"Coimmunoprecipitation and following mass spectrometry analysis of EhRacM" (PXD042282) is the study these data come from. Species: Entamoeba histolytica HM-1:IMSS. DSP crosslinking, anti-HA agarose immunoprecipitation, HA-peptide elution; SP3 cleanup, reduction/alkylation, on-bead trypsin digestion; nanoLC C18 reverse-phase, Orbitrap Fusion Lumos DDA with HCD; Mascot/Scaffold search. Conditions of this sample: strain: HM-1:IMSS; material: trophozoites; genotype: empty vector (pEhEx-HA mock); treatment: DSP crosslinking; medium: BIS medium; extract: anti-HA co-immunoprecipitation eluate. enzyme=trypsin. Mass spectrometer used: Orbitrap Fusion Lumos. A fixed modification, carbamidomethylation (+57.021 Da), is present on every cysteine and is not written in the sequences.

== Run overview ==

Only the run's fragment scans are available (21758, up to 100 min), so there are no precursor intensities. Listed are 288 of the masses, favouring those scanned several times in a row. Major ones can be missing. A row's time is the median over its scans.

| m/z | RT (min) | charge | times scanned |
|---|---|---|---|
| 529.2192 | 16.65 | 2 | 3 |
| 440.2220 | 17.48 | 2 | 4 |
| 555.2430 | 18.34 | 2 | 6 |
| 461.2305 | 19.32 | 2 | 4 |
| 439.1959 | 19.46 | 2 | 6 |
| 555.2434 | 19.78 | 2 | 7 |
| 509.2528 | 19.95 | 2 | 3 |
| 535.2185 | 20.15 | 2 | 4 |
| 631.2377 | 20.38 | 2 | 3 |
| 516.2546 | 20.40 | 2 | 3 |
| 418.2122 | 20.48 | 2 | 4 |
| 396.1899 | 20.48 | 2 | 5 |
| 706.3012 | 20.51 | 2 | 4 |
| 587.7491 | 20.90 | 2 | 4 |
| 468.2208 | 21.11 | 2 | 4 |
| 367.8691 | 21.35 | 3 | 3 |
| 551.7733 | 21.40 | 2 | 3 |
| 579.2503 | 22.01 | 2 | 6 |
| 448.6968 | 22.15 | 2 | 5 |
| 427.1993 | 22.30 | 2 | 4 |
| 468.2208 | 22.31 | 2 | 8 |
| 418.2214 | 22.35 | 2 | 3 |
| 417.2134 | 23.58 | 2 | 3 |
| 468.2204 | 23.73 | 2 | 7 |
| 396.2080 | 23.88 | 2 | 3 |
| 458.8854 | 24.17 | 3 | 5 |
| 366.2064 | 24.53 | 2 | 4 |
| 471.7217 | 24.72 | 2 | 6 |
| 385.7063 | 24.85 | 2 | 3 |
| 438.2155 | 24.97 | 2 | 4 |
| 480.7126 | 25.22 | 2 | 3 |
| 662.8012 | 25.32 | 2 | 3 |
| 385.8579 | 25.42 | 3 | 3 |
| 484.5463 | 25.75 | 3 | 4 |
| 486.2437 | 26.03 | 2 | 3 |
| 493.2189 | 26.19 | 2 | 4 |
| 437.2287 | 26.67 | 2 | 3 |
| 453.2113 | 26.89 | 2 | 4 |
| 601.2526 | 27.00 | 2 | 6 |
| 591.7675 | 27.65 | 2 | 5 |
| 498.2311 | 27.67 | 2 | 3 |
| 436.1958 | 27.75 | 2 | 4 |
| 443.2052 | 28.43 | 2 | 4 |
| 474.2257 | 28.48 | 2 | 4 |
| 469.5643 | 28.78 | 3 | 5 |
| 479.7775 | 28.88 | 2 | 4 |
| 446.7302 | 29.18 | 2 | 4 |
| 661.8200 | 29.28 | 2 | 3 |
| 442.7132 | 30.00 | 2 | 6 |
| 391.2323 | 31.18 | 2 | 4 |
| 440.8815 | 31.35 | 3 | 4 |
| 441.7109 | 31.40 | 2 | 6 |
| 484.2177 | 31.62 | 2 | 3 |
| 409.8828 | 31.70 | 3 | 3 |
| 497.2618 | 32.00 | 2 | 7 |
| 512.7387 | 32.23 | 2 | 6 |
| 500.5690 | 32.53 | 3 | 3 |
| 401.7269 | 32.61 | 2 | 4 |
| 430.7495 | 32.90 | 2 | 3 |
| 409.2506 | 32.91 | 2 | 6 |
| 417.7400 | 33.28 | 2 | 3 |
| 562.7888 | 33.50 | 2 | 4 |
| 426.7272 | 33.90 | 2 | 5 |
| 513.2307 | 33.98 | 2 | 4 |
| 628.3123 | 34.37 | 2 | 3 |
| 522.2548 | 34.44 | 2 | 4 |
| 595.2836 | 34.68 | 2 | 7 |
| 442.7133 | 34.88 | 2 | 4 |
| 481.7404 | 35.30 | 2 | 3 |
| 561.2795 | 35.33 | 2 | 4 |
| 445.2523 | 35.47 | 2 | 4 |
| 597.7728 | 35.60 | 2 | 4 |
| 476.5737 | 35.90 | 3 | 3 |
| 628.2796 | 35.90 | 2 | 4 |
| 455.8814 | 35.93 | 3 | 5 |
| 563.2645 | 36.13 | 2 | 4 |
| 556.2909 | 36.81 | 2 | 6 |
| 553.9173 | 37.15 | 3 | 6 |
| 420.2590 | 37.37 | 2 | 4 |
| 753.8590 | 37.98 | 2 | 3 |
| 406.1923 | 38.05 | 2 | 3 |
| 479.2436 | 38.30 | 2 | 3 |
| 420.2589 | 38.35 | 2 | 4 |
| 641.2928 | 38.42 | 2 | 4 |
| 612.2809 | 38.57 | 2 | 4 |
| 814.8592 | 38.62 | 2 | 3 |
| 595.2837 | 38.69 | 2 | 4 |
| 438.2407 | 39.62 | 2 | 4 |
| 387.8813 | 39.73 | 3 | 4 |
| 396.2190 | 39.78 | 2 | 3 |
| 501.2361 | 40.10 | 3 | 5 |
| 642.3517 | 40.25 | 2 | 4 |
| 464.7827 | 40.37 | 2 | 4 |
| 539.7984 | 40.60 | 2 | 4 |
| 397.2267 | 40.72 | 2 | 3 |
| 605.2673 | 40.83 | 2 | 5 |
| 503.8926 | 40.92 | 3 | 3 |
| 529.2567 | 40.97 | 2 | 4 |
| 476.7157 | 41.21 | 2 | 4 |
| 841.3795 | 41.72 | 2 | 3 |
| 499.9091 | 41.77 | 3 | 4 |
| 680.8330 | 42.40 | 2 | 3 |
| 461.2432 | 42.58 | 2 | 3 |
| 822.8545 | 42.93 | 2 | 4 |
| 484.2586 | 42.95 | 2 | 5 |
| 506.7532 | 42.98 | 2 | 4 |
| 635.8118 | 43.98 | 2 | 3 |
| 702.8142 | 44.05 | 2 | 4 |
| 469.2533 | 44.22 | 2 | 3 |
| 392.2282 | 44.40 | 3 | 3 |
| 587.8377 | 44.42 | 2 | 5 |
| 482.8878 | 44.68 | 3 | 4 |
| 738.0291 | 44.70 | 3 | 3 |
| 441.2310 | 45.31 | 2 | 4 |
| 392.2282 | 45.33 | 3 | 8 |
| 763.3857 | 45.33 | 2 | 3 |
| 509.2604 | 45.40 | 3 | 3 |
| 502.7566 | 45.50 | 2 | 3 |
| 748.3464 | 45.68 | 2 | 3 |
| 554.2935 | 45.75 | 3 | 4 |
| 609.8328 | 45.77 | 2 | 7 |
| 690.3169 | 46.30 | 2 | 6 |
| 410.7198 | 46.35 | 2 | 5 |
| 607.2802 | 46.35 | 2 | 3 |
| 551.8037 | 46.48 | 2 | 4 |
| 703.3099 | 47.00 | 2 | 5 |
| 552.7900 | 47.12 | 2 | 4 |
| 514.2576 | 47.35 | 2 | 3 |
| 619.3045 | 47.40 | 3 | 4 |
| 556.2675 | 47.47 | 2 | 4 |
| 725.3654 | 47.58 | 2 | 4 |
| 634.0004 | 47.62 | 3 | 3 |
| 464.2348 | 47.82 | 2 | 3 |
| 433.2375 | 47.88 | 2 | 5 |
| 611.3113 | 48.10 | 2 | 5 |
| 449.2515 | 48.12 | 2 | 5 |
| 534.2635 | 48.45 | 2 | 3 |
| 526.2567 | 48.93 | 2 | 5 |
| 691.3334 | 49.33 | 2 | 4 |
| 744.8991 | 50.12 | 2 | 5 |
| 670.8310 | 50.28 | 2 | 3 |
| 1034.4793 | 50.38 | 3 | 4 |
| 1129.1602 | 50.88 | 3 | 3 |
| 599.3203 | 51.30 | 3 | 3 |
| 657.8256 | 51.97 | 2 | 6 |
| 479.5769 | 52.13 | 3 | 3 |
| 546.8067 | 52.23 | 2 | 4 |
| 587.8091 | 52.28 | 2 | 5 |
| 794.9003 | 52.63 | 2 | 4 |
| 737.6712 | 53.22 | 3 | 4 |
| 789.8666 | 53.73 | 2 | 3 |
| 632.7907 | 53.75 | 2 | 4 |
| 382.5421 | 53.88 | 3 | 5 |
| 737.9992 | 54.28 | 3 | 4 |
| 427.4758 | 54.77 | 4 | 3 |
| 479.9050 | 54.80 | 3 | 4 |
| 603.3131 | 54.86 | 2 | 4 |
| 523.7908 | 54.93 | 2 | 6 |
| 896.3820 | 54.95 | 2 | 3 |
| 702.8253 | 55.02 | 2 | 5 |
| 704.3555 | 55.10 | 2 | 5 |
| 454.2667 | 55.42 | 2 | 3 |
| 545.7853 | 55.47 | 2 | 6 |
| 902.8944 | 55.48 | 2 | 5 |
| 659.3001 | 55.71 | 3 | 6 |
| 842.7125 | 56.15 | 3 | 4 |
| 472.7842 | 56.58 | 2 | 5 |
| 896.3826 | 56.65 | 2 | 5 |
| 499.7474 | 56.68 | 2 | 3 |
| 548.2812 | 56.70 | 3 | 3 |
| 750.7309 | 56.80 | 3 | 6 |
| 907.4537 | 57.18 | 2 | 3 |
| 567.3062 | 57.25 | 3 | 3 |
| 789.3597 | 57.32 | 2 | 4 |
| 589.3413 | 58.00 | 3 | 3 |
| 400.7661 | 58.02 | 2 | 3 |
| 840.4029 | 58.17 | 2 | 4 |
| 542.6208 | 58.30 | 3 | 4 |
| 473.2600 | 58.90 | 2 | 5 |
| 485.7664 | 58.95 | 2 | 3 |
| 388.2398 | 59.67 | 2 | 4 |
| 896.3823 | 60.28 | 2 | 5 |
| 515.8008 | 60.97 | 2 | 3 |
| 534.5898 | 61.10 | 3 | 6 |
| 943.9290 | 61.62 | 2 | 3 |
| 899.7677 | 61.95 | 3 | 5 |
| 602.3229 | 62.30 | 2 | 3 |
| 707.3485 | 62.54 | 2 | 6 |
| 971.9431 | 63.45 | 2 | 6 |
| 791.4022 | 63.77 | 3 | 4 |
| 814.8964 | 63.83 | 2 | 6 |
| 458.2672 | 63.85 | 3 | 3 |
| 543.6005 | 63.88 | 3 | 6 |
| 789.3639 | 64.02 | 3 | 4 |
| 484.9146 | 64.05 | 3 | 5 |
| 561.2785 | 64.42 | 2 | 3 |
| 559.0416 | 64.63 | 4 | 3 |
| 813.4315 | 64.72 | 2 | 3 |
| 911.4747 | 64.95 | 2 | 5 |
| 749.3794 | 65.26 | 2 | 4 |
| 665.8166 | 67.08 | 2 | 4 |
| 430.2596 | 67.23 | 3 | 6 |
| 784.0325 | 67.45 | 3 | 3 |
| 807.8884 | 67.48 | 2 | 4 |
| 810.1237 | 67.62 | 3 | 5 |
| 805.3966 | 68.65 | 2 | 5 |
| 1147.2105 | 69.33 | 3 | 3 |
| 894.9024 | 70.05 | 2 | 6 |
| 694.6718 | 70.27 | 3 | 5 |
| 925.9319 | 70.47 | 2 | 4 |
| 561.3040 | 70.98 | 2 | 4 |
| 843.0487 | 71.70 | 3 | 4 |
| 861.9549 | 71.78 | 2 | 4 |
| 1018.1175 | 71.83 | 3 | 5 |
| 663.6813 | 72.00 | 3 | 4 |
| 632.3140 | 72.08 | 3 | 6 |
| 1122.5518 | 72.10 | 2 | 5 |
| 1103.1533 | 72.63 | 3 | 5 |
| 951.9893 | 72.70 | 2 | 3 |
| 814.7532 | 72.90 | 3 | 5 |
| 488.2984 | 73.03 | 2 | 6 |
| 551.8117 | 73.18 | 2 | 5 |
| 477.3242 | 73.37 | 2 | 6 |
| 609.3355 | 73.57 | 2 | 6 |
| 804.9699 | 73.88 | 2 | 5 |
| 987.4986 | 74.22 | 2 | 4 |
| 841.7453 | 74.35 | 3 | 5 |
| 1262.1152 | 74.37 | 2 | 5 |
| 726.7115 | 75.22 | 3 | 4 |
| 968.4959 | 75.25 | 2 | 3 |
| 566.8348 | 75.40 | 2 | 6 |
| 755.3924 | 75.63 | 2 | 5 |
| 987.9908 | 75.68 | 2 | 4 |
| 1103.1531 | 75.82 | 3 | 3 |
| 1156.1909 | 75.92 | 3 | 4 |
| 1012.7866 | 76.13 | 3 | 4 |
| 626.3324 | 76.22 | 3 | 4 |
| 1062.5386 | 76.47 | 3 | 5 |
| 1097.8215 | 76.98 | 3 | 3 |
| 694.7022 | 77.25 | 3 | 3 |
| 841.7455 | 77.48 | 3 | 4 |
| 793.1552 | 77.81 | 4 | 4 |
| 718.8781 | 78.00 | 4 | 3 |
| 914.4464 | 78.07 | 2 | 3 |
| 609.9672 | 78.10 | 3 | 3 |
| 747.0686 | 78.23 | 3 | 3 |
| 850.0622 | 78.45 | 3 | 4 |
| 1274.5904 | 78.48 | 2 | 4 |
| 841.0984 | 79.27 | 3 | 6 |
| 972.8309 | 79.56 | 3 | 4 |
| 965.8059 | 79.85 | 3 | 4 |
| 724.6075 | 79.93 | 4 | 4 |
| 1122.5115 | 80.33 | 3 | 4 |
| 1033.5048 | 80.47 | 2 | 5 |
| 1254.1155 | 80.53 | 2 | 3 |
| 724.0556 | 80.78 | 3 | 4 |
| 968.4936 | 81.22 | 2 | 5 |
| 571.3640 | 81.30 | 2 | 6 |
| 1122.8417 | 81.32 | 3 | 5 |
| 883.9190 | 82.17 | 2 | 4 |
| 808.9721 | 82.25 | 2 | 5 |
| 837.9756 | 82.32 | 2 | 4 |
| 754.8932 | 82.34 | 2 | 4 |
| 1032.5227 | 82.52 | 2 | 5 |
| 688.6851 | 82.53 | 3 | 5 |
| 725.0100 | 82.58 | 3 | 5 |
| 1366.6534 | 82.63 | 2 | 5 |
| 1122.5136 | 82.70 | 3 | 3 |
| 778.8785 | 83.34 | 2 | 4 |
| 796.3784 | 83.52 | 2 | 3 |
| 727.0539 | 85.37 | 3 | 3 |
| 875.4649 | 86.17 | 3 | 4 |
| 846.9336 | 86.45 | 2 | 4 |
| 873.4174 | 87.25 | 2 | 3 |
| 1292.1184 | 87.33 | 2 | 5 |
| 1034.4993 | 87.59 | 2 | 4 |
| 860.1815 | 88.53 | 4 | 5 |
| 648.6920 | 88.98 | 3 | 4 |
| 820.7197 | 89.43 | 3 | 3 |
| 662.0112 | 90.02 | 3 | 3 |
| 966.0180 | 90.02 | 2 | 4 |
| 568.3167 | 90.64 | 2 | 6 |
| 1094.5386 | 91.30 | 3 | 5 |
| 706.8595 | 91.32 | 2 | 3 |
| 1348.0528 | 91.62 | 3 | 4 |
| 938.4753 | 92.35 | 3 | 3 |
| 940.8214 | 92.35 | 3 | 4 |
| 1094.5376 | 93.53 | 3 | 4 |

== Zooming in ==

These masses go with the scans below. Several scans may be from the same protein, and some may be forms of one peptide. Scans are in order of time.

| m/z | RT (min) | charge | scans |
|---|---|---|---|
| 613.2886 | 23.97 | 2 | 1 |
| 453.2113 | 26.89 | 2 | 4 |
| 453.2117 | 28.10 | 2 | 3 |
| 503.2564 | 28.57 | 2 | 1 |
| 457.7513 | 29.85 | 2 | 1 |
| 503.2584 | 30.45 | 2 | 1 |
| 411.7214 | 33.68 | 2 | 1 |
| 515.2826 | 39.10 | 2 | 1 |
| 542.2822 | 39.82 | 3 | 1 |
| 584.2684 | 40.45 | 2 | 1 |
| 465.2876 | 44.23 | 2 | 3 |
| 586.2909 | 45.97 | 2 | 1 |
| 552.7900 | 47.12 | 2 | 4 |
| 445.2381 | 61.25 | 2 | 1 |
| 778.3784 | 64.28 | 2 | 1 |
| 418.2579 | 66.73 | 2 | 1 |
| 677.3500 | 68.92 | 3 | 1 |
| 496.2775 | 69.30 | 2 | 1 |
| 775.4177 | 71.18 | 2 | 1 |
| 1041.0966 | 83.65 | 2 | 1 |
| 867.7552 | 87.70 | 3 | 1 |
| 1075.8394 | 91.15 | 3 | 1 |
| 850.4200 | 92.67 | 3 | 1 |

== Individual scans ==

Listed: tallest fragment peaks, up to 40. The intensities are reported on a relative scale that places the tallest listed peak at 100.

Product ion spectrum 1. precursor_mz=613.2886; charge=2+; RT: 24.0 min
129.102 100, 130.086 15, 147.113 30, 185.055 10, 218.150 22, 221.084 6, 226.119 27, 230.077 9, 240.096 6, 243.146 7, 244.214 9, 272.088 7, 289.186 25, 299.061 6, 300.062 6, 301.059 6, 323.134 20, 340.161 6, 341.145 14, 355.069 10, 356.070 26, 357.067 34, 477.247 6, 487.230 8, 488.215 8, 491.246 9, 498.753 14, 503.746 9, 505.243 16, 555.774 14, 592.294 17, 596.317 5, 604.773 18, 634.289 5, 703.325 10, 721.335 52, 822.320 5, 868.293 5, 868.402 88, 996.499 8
Ranking:
1. DNKFETSDAAK	99%
From: AIG1 family protein (EHI_144270, C4MB61)
Fragment ions:
* 129.102 = y1-H2O
* 130.086 = y1-NH3
* 147.113 = y1
* 218.150 = y2
* 230.077 = b2
* 243.146 = int(NK)
* 289.186 = y3
* 340.161 = b3-H2O
* 341.145 = b3-NH3
* 477.247 = a4
* 487.230 = b4-H2O
* 488.215 = b4-NH3
* 491.246 = y5
* 498.753 = y9^2+
* 505.243 = b4
* 555.774 = y10^2+
* 592.294 = y6
* 604.773 = p-NH3^2+
* 634.289 = b5
* 703.325 = y7-H2O
* 721.335 = y7
* 868.402 = y8
* 996.499 = y9

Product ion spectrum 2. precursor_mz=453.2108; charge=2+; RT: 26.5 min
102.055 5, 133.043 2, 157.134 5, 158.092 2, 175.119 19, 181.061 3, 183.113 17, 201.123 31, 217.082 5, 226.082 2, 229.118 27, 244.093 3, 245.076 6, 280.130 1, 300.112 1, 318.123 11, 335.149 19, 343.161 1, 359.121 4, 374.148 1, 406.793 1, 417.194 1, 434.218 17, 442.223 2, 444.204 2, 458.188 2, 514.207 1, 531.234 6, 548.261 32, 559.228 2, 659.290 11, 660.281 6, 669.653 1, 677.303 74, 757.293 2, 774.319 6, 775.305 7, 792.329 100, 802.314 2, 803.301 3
Ranking:
1. IGEAAECR	75%
2. something else	25%
From: Uncharacterized protein (EHI_012590, C4LTP5), if the peptide is right
Fragment ions:
* 102.055 = imm. E
* 133.043 = imm. C(cam)
* 158.092 = y1-NH3
* 175.119 = y1
* 318.123 = y2-NH3
* 335.149 = y2
* 442.223 = b5
* 444.204 = p-H2O^2+
* 774.319 = y7-H2O
* 775.305 = y7-NH3
* 792.329 = y7

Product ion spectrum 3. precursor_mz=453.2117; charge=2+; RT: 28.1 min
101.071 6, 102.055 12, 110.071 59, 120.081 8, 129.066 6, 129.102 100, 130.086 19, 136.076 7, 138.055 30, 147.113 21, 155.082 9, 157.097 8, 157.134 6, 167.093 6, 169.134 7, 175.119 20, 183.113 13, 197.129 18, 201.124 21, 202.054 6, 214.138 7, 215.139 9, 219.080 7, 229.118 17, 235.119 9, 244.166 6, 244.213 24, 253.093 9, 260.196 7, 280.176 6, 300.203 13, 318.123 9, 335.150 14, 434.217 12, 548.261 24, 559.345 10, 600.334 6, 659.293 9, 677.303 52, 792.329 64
Ranking:
1. IGEAAECR	60%
2. something else	40%
From: Uncharacterized protein (EHI_012590, C4LTP5), if the peptide is right
Fragment ions:
* 102.055 = imm. E
* 175.119 = y1
* 318.123 = y2-NH3
* 335.150 = y2
* 792.329 = y7

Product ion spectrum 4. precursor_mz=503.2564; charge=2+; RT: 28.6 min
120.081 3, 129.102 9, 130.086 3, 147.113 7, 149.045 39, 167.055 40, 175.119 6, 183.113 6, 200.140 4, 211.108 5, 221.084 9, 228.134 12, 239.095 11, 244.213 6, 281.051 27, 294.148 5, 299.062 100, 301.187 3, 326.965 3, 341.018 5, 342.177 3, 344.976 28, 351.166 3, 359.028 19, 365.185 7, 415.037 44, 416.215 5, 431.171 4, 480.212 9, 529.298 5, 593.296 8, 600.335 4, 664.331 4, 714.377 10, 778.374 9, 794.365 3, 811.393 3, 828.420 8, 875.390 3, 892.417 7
Ranking:
1. INNALDAM(+15.99)K	99%
From: Shwachman-Bodian-Diamond family protein (EHI_151360, C4LSH8)
Fragment ions:
* 129.102 = y1-H2O
* 130.086 = y1-NH3
* 147.113 = y1
* 200.140 = a2
* 211.108 = b2-NH3
* 228.134 = b2
* 294.148 = y2
* 301.187 = y3-CH4SO
* 342.177 = b3
* 365.185 = y3
* 416.215 = y4-CH4SO
* 480.212 = y4
* 529.298 = y5-CH4SO
* 593.296 = y5
* 600.335 = y6-CH4SO
* 664.331 = y6
* 714.377 = y7-CH4SO
* 778.374 = y7
* 828.420 = y8-CH4SO
* 875.390 = y8-NH3
* 892.417 = y8

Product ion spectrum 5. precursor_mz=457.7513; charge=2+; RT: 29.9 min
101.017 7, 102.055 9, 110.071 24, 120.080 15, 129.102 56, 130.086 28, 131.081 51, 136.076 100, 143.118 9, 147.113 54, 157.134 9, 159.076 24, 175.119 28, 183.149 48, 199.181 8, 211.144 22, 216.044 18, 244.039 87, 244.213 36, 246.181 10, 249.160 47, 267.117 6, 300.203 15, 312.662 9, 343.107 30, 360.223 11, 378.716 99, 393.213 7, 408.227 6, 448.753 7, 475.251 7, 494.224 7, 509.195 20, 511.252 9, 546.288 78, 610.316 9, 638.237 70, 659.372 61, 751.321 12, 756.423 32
Ranking:
1. SAPLADNVK	99%
From: DNA sliding clamp PCNA (EHI_128450, C4M9R9)
Fragment ions:
* 129.102 = y1-H2O
* 130.086 = y1-NH3
* 131.081 = a2
* 147.113 = y1
* 159.076 = b2
* 246.181 = y2
* 360.223 = y3
* 378.716 = y7^2+
* 475.251 = y4
* 511.252 = int(PLADN)
* 546.288 = y5
* 610.316 = int(PLADNV)
* 659.372 = y6
* 756.423 = y7

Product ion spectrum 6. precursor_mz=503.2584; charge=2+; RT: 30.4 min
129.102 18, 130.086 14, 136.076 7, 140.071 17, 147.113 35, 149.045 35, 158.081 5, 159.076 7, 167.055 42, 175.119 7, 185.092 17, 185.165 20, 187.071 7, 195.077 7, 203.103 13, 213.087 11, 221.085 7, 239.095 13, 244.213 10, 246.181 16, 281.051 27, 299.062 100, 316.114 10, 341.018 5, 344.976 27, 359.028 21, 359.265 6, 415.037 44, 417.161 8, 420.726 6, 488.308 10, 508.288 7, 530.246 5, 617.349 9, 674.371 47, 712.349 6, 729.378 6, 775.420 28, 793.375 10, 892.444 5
Ranking:
1. ETTGEEIVK	99%
From: AIG1 family protein (EHI_144270, C4MB61)
Fragment ions:
* 129.102 = y1-H2O
* 130.086 = y1-NH3
* 147.113 = y1
* 203.103 = a2
* 213.087 = b2-H2O
* 246.181 = y2
* 316.114 = int(GEE)
* 359.265 = y3
* 417.161 = int(TGEE)
* 488.308 = y4
* 617.349 = y5
* 674.371 = y6
* 775.420 = y7

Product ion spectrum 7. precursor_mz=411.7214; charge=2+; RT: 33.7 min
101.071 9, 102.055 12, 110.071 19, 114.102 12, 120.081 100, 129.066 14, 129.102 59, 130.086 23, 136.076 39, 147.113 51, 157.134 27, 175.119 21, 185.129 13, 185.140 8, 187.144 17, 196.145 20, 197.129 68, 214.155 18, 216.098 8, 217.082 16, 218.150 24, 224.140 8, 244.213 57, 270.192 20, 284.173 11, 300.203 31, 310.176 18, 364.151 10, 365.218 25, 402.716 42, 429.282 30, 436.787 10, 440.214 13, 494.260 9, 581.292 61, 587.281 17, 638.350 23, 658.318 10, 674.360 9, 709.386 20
Ranking:
1. QISEFAK	99%
From: DNA sliding clamp PCNA (EHI_128450, C4M9R9)
Fragment ions:
* 101.071 = a1
* 102.055 = imm. E
* 120.081 = imm. F
* 129.102 = y1-H2O
* 130.086 = y1-NH3
* 147.113 = y1
* 214.155 = a2
* 217.082 = int(SE)
* 218.150 = y2
* 224.140 = b2-H2O
* 364.151 = int(SEF)
* 365.218 = y3
* 402.716 = p-H2O^2+
* 440.214 = b4-H2O
* 494.260 = y4
* 581.292 = y5
* 587.281 = b5-H2O
* 658.318 = b6-H2O

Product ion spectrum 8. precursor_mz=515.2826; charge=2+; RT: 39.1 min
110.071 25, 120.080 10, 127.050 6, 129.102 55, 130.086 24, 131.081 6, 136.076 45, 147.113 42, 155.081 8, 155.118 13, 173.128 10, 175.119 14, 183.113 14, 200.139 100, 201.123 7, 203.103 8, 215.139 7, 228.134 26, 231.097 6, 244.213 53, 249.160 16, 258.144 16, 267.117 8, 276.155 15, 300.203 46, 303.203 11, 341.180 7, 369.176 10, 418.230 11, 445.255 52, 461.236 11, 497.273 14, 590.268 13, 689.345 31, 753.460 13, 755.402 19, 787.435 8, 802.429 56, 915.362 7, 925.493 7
Ranking:
1. NILVENAEK	95%
From: Uncharacterized protein (EHI_013240, C4LX90)
Fragment ions:
* 129.102 = y1-H2O
* 130.086 = y1-NH3
* 147.113 = y1
* 200.139 = a2
* 228.134 = b2
* 258.144 = y2-H2O
* 276.155 = y2
* 461.236 = y4
* 689.345 = y6
* 802.429 = y7

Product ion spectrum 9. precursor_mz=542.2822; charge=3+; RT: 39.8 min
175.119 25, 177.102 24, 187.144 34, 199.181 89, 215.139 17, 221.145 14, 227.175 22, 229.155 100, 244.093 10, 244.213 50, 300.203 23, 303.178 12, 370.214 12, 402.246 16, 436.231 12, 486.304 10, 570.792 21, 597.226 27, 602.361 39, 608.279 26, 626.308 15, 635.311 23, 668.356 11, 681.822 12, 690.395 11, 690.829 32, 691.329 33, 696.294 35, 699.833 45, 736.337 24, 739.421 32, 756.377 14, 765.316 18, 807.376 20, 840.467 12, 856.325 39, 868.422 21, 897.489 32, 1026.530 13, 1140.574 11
Ranking:
1. LLEENEGTHSIVQR	99%
From: Uncharacterized protein (EHI_013240, C4LX90)
Fragment ions:
* 175.119 = y1
* 199.181 = a2
* 227.175 = b2
* 244.093 = int(EN)
* 303.178 = y2
* 370.214 = y6^2+
* 402.246 = y3
* 570.792 = y10^2+
* 602.361 = y5
* 626.308 = y11-H2O^2+
* 635.311 = y11^2+
* 690.829 = y12-H2O^2+
* 691.329 = y12-H2O^2+ isotope
* 699.833 = y12^2+
* 739.421 = y6
* 756.377 = y13^2+
* 840.467 = y7
* 897.489 = y8
* 1026.530 = y9
* 1140.574 = y10

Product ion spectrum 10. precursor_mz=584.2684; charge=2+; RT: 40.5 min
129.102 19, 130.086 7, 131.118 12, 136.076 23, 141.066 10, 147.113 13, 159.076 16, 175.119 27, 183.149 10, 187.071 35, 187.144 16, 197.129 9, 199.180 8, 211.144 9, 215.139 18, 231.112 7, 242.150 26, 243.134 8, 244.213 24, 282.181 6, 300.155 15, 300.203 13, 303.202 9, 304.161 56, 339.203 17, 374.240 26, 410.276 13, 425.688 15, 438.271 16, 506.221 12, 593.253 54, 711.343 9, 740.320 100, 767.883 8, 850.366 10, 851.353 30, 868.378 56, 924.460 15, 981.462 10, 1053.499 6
Ranking:
1. GEIQFSSDER	99%
From: Shwachman-Bodian-Diamond family protein (EHI_151360, C4LSH8)
Fragment ions:
* 159.076 = a2
* 175.119 = y1
* 187.071 = b2
* 215.139 = int(EI-CO)
* 242.150 = int(IQ)
* 243.134 = int(EI)
* 300.155 = b3
* 304.161 = y2
* 425.688 = y7-H2O^2+
* 506.221 = y4
* 593.253 = y5
* 740.320 = y6
* 850.366 = y7-H2O
* 851.353 = y7-NH3
* 868.378 = y7
* 981.462 = y8

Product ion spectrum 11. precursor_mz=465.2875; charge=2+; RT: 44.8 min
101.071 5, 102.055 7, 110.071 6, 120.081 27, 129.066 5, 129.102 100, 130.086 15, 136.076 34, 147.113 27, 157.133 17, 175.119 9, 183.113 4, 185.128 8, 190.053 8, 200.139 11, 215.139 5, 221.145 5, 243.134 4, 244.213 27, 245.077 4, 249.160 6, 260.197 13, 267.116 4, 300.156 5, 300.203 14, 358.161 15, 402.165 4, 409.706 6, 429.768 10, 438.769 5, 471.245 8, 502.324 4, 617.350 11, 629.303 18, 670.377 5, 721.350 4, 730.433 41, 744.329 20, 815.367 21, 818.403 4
Ranking:
1. AKLDEILK	90%
Fragment ions:
* 102.055 = imm. E
* 129.102 = y1-H2O
* 130.086 = y1-NH3
* 147.113 = y1
* 183.113 = b2-NH3
* 200.139 = b2
* 260.197 = y2
* 358.161 = int(LDE)
* 429.768 = y7^2+
* 471.245 = int(LDEI)
* 502.324 = y4
* 617.350 = y5
* 670.377 = b6
* 730.433 = y6
Likely also present: IADYGFSR, charge 2, m/z 464.73; its peaks: y1 175.119, b2 185.128, b3 300.156, y5 629.303, y6 744.329, y7 815.367

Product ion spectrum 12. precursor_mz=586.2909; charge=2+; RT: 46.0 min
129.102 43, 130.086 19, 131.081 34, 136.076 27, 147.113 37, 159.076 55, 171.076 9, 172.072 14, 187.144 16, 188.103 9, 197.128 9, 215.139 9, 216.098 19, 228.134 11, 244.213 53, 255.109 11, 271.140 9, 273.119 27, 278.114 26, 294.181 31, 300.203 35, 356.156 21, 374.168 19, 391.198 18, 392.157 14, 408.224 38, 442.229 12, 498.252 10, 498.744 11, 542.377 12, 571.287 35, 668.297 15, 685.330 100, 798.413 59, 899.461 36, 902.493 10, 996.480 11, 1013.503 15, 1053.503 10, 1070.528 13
Ranking:
1. TGNTINYNFK	99%
From: Ribosomal protein L39, putative (EHI_044830, C4LTA2)
Fragment ions:
* 129.102 = y1-H2O
* 130.086 = y1-NH3
* 131.081 = a2
* 136.076 = imm. Y
* 147.113 = y1
* 159.076 = b2
* 172.072 = int(GN)
* 187.144 = int(TI-CO)
* 188.103 = int(NT-CO)
* 197.128 = int(TI-H2O)
* 215.139 = int(TI)
* 216.098 = int(NT)
* 228.134 = int(IN)
* 255.109 = b3-H2O
* 273.119 = b3
* 278.114 = int(NY)
* 294.181 = y2
* 356.156 = b4-H2O
* 374.168 = b4
* 391.198 = y3-NH3
* 392.157 = int(NYN)
* 408.224 = y3
* 498.252 = y8-H2O^2+
* 498.744 = y8-NH3^2+
* 571.287 = y4
* 685.330 = y5
* 798.413 = y6
* 899.461 = y7
* 996.480 = y8-NH3
* 1013.503 = y8
* 1053.503 = y9-NH3
* 1070.528 = y9

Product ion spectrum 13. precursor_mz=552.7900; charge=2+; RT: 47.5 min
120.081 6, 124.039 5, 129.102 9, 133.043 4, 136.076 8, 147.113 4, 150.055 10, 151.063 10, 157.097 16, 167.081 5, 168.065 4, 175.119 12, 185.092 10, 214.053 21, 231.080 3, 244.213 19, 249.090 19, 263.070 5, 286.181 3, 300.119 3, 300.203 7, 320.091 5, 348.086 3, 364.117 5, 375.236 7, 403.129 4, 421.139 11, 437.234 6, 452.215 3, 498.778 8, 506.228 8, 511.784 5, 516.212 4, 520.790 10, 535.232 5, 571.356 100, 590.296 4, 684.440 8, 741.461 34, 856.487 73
Ranking: no peptide assigned

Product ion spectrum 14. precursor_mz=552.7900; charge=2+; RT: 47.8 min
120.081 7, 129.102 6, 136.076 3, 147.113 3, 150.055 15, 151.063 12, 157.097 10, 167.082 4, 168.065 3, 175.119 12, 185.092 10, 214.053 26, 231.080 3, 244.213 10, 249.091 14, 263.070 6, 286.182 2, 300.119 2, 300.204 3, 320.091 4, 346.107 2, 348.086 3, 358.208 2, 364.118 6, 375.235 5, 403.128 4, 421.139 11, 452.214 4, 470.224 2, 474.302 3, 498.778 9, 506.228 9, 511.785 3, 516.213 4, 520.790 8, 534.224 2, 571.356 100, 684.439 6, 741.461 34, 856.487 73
Ranking: not identified

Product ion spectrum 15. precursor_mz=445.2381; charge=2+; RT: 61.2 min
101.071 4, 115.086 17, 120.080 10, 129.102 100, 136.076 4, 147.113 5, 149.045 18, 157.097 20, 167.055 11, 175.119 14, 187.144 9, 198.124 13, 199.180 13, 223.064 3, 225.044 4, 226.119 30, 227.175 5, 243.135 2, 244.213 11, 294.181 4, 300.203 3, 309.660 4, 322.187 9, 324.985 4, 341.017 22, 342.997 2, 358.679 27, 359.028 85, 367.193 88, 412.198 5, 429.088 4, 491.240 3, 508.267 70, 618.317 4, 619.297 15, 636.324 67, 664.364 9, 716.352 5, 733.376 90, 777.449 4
Ranking:
1. GVPQWFR	99%
From: Ribosomal protein L39, putative (EHI_044830, C4LTA2)
Fragment ions:
* 101.071 = imm. Q
* 120.080 = imm. F
* 129.102 = a2
* 157.097 = b2
* 175.119 = y1
* 198.124 = int(PQ-CO)
* 226.119 = int(PQ)
* 322.187 = y2
* 358.679 = y5-NH3^2+
* 367.193 = y5^2+
* 412.198 = int(PQW)
* 491.240 = y3-NH3
* 508.267 = y3
* 618.317 = y4-H2O
* 619.297 = y4-NH3
* 636.324 = y4
* 716.352 = y5-NH3
* 733.376 = y5

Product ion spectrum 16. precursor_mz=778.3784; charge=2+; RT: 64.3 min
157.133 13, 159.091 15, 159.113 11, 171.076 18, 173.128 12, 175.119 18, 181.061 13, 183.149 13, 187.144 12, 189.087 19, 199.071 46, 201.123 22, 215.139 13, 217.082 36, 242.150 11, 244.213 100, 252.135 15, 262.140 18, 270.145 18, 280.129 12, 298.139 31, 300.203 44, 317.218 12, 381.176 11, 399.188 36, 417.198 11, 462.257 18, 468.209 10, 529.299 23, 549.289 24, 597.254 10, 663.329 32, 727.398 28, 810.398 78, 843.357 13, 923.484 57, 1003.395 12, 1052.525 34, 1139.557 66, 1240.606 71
Ranking:
1. ESVTSEIFNSSIDK	99%
From: Uncharacterized protein (EHI_013240, C4LX90)
Fragment ions:
* 173.128 = int(VT-CO)
* 189.087 = a2
* 199.071 = b2-H2O
* 201.123 = int(VT)
* 217.082 = b2
* 262.140 = y2
* 298.139 = b3-H2O
* 399.188 = b4-H2O
* 417.198 = b4
* 462.257 = y4
* 549.289 = y5
* 663.329 = y6
* 810.398 = y7
* 923.484 = y8
* 1052.525 = y9
* 1139.557 = y10
* 1240.606 = y11

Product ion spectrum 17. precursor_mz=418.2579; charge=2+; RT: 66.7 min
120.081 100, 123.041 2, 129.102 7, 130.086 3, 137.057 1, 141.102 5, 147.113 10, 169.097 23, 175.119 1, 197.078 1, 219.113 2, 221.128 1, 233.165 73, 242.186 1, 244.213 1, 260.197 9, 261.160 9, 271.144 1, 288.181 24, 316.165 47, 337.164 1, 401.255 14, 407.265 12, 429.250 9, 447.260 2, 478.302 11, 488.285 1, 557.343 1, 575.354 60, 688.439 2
Ranking:
1. FLPAFIK	99%
From: AIG1 family protein (EHI_144270, C4MB61)
Fragment ions:
* 120.081 = imm. F
* 129.102 = y1-H2O
* 130.086 = y1-NH3
* 141.102 = int(PA-CO)
* 147.113 = y1
* 169.097 = int(PA)
* 219.113 = int(AF)
* 233.165 = a2
* 242.186 = y2-H2O
* 260.197 = y2
* 261.160 = b2
* 288.181 = y5^2+
* 316.165 = int(PAF)
* 401.255 = a4
* 407.265 = y3
* 429.250 = b4
* 478.302 = y4
* 575.354 = y5
* 688.439 = y6

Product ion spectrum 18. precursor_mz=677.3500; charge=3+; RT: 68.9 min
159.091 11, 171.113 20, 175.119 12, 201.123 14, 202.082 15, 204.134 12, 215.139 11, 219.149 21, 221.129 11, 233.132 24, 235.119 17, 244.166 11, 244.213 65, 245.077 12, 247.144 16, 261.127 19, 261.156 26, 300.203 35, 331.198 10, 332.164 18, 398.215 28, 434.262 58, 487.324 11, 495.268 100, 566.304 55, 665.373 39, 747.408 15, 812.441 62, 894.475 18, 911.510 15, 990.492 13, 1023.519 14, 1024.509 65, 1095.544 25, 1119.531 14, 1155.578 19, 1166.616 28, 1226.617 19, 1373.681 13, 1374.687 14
Ranking:
1. LGISNATFADEVFVAPHNK	99%
From: Shwachman-Bodian-Diamond family protein (EHI_151360, C4LSH8)
Fragment ions:
* 171.113 = b2
* 201.123 = int(IS)
* 202.082 = int(SN)
* 219.149 = int(VF-CO)
* 235.119 = int(PH)
* 245.077 = int(DE)
* 247.144 = int(VF)
* 261.156 = y2
* 398.215 = y3
* 495.268 = y4
* 566.304 = y5
* 665.373 = y6
* 812.441 = y7
* 894.475 = y8-NH3
* 911.510 = y8
* 990.492 = b10
* 1023.519 = y9-NH3
* 1119.531 = b11
* 1155.578 = y10
* 1226.617 = y11
* 1373.681 = y12
* 1374.687 = y12 isotope

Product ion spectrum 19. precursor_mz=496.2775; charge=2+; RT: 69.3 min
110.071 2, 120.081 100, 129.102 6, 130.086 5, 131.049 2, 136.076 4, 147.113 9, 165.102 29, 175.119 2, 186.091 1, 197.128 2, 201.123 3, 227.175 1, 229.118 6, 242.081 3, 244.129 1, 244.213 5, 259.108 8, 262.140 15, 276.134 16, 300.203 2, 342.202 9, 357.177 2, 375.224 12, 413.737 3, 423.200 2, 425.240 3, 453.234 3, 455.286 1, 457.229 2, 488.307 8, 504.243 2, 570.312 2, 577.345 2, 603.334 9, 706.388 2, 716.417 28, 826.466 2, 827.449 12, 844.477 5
Ranking:
1. FQLDILDK	99%
From: Uncharacterized protein (EHI_177380, C4LY42)
Fragment ions:
* 120.081 = imm. F
* 129.102 = y1-H2O
* 130.086 = y1-NH3
* 147.113 = y1
* 201.123 = int(LD-CO)
* 227.175 = int(IL)
* 229.118 = int(LD)
* 244.129 = y2-H2O
* 259.108 = b2-NH3
* 262.140 = y2
* 276.134 = b2
* 342.202 = int(LDI)
* 357.177 = int(QLD)
* 375.224 = y3
* 413.737 = y7-H2O^2+
* 455.286 = int(LDIL)
* 457.229 = int(DILD)
* 488.307 = y4
* 504.243 = b4
* 603.334 = y5
* 716.417 = y6
* 826.466 = y7-H2O
* 827.449 = y7-NH3
* 844.477 = y7

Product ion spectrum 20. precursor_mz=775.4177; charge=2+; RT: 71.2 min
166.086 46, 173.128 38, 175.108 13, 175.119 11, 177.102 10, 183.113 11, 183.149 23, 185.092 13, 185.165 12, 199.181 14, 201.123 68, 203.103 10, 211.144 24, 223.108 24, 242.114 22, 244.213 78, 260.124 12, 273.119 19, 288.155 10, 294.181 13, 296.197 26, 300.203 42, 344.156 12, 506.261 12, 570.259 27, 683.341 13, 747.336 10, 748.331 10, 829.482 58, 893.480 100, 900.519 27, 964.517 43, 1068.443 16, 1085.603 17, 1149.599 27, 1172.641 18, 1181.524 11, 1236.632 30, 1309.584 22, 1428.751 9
Ranking:
1. LSLSGQAPLIM(+15.99)EFK	99%
From: DNA sliding clamp PCNA (EHI_128450, C4M9R9)
Fragment ions:
* 173.128 = a2
* 183.113 = b2-H2O
* 201.123 = b2
* 273.119 = int(SGQ)
* 288.155 = int(SLS)
* 294.181 = y2
* 296.197 = b3-H2O
* 344.156 = int(SGQA)
* 506.261 = y4-CH4SO
* 570.259 = y4
* 683.341 = y5
* 829.482 = y7-CH4SO
* 893.480 = y7
* 900.519 = y8-CH4SO
* 964.517 = y8
* 1085.603 = y10-CH4SO
* 1149.599 = y10
* 1236.632 = y11

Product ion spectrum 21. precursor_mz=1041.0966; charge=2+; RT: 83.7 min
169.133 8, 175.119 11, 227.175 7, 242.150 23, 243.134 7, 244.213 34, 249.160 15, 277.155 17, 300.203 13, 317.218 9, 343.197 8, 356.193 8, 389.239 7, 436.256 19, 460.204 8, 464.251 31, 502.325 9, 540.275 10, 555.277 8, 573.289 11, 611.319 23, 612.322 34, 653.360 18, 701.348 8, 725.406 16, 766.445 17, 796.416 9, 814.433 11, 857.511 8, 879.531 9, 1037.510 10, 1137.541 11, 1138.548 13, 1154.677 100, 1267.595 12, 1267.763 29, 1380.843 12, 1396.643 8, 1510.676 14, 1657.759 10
Ranking:
1. IQTTEQLLPSINQIILEK	99%
From: Uncharacterized protein (EHI_177380, C4LY42)
Fragment ions:
* 242.150 = b2
* 343.197 = b3
* 356.193 = int(INQ)
* 389.239 = y3
* 460.204 = int(QTTE)
* 502.325 = y4
* 540.275 = int(PSINQ)
* 555.277 = b5-H2O
* 573.289 = b5
* 653.360 = int(PSINQI)
* 701.348 = b6
* 796.416 = b7-H2O
* 814.433 = b7
* 857.511 = y7
* 1154.677 = y10
* 1267.763 = y11
* 1380.843 = y12

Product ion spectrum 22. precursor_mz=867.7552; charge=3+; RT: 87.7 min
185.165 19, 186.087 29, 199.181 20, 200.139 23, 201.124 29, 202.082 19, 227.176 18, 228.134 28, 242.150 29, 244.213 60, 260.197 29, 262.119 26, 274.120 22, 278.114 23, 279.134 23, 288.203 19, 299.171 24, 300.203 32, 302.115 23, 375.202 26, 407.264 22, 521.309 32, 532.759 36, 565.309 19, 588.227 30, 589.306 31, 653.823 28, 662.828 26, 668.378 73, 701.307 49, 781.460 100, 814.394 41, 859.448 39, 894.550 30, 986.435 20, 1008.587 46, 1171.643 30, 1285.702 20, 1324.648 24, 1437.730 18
Ranking:
1. NDKDDILGDENSNYNIIFNFLK	99%
From: Uncharacterized protein (EHI_013240, C4LX90)
Fragment ions:
* 199.181 = int(IL-CO)
* 200.139 = int(NI-CO)
* 202.082 = a2
* 227.176 = int(IL)
* 228.134 = int(NI)
* 260.197 = y2
* 262.119 = int(FN)
* 278.114 = int(NY)
* 375.202 = int(IFN)
* 407.264 = y3
* 521.309 = y4
* 588.227 = b5
* 668.378 = y5
* 701.307 = b6
* 781.460 = y6
* 814.394 = b7
* 894.550 = y7
* 986.435 = b9
* 1008.587 = y8
* 1171.643 = y9
* 1285.702 = y10

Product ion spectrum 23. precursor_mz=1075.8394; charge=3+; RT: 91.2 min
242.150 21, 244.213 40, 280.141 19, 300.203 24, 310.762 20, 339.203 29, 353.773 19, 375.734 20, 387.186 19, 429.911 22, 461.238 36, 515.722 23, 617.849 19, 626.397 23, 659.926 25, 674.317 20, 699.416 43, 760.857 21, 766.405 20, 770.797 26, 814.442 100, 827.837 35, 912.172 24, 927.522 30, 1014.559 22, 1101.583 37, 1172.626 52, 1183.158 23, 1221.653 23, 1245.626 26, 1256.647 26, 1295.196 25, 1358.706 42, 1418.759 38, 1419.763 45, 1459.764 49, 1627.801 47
Ranking:
1. GM(+15.99)DNSRSEEEIEM(+15.99)LLTWASSLPSLNVER	90%
From: AIG1 family protein (EHI_144270, C4MB61)
Fragment ions:
* 770.797 = b13^2+
* 814.442 = y7
* 927.522 = y8
* 1014.559 = y9
* 1101.583 = y10
* 1172.626 = y11
* 1358.706 = y12
* 1459.764 = y13

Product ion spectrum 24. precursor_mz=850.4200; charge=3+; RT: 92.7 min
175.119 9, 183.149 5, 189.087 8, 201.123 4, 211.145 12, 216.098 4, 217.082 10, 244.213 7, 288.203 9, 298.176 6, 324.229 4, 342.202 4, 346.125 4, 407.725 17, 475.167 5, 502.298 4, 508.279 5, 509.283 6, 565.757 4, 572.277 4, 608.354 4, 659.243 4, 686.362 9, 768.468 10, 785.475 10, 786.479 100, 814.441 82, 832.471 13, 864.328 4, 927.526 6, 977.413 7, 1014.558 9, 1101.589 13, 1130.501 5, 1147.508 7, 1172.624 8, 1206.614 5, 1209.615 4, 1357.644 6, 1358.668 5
Relative to scan 23, the neutral mass is about 676.26 Da lighter. Recurring here: scan 23's y7, y8, y9, y10 and y11.
Ranking:
1. SEEEIEM(+15.99)LLTWASSLPSLNVER	99%
From: AIG1 family protein (EHI_144270, C4MB61)
Fragment ions:
* 175.119 = y1
* 183.149 = int(LP-CO)
* 189.087 = a2
* 201.123 = int(SL)
* 211.145 = int(LP)
* 217.082 = b2
* 298.176 = int(SLP)
* 346.125 = b3
* 407.725 = y7^2+
* 475.167 = b4
* 814.441 = y7
* 864.328 = b7
* 927.526 = y8
* 977.413 = b8
* 1014.558 = y9
* 1101.589 = y10
* 1172.624 = y11

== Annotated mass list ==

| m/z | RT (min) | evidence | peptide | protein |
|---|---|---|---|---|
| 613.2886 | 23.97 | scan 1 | DNKFETSDAAK | AIG1 family protein (C4MB61) |
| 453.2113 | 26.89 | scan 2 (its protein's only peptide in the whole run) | IGEAAECR (uncertain) | Uncharacterized protein (C4LTP5), if the peptide is right (rests on one peptide) |
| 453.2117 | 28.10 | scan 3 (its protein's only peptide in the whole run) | IGEAAECR (uncertain) | Uncharacterized protein (C4LTP5), if the peptide is right (rests on one peptide) |
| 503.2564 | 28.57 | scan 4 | INNALDAM(+15.99)K | Shwachman-Bodian-Diamond family protein (C4LSH8) |
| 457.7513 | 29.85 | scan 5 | SAPLADNVK | DNA sliding clamp PCNA (C4M9R9) |
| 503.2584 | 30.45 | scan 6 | ETTGEEIVK | AIG1 family protein (C4MB61) |
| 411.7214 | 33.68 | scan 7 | QISEFAK | DNA sliding clamp PCNA (C4M9R9) |
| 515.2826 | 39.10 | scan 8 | NILVENAEK | Uncharacterized protein (C4LX90) |
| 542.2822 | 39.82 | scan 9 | LLEENEGTHSIVQR | Uncharacterized protein (C4LX90) |
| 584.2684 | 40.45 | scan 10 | GEIQFSSDER | Shwachman-Bodian-Diamond family protein (C4LSH8) |
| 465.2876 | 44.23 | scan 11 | AKLDEILK | - |
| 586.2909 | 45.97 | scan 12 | TGNTINYNFK | Ribosomal protein L39, putative (C4LTA2) |
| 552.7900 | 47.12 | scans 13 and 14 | unknown | - |
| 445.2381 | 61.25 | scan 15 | GVPQWFR | Ribosomal protein L39, putative (C4LTA2) |
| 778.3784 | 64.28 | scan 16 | ESVTSEIFNSSIDK | Uncharacterized protein (C4LX90) |
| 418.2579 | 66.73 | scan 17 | FLPAFIK | AIG1 family protein (C4MB61) |
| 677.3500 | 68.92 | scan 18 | LGISNATFADEVFVAPHNK | Shwachman-Bodian-Diamond family protein (C4LSH8) |
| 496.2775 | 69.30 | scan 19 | FQLDILDK | Uncharacterized protein (C4LY42) |
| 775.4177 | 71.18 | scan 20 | LSLSGQAPLIM(+15.99)EFK | DNA sliding clamp PCNA (C4M9R9) |
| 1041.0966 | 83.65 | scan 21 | IQTTEQLLPSINQIILEK | Uncharacterized protein (C4LY42) |
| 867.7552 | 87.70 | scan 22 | NDKDDILGDENSNYNIIFNFLK | Uncharacterized protein (C4LX90) |
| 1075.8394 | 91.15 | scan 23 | GM(+15.99)DNSRSEEEIEM(+15.99)LLTWASSLPSLNVER | AIG1 family protein (C4MB61) |
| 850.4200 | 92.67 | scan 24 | SEEEIEM(+15.99)LLTWASSLPSLNVER | AIG1 family protein (C4MB61) |

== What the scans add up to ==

- Scans 1, 6, 17, 23 and 24: 5 peptides of AIG1 family protein (EHI_144270, C4MB61). These scans cover residues 37-47, 165-171, 175-183 and 196-223 of its 287 residues.
- Scans 4, 10 and 18: 3 peptides of Shwachman-Bodian-Diamond family protein (EHI_151360, C4LSH8). These scans cover residues 35-53, 82-91 and 124-132 of its 246 residues.
- Scans 5, 7 and 20: 3 peptides of DNA sliding clamp PCNA (EHI_128450, C4M9R9). These scans cover residues 211-240 of its 262 residues.
- Scans 8, 9, 16 and 22: 4 peptides of Uncharacterized protein (EHI_013240, C4LX90). These scans cover residues 837-850, 1388-1409, 1817-1825 and 1981-1994 of its 2020 residues.
- Scans 12 and 15: 2 peptides of Ribosomal protein L39, putative (EHI_044830, C4LTA2). These scans cover residues 22-28 and 31-40 of its 51 residues.
- Scans 19 and 21: 2 peptides of Uncharacterized protein (EHI_177380, C4LY42). These scans cover residues 48-55 and 138-155 of its 313 residues.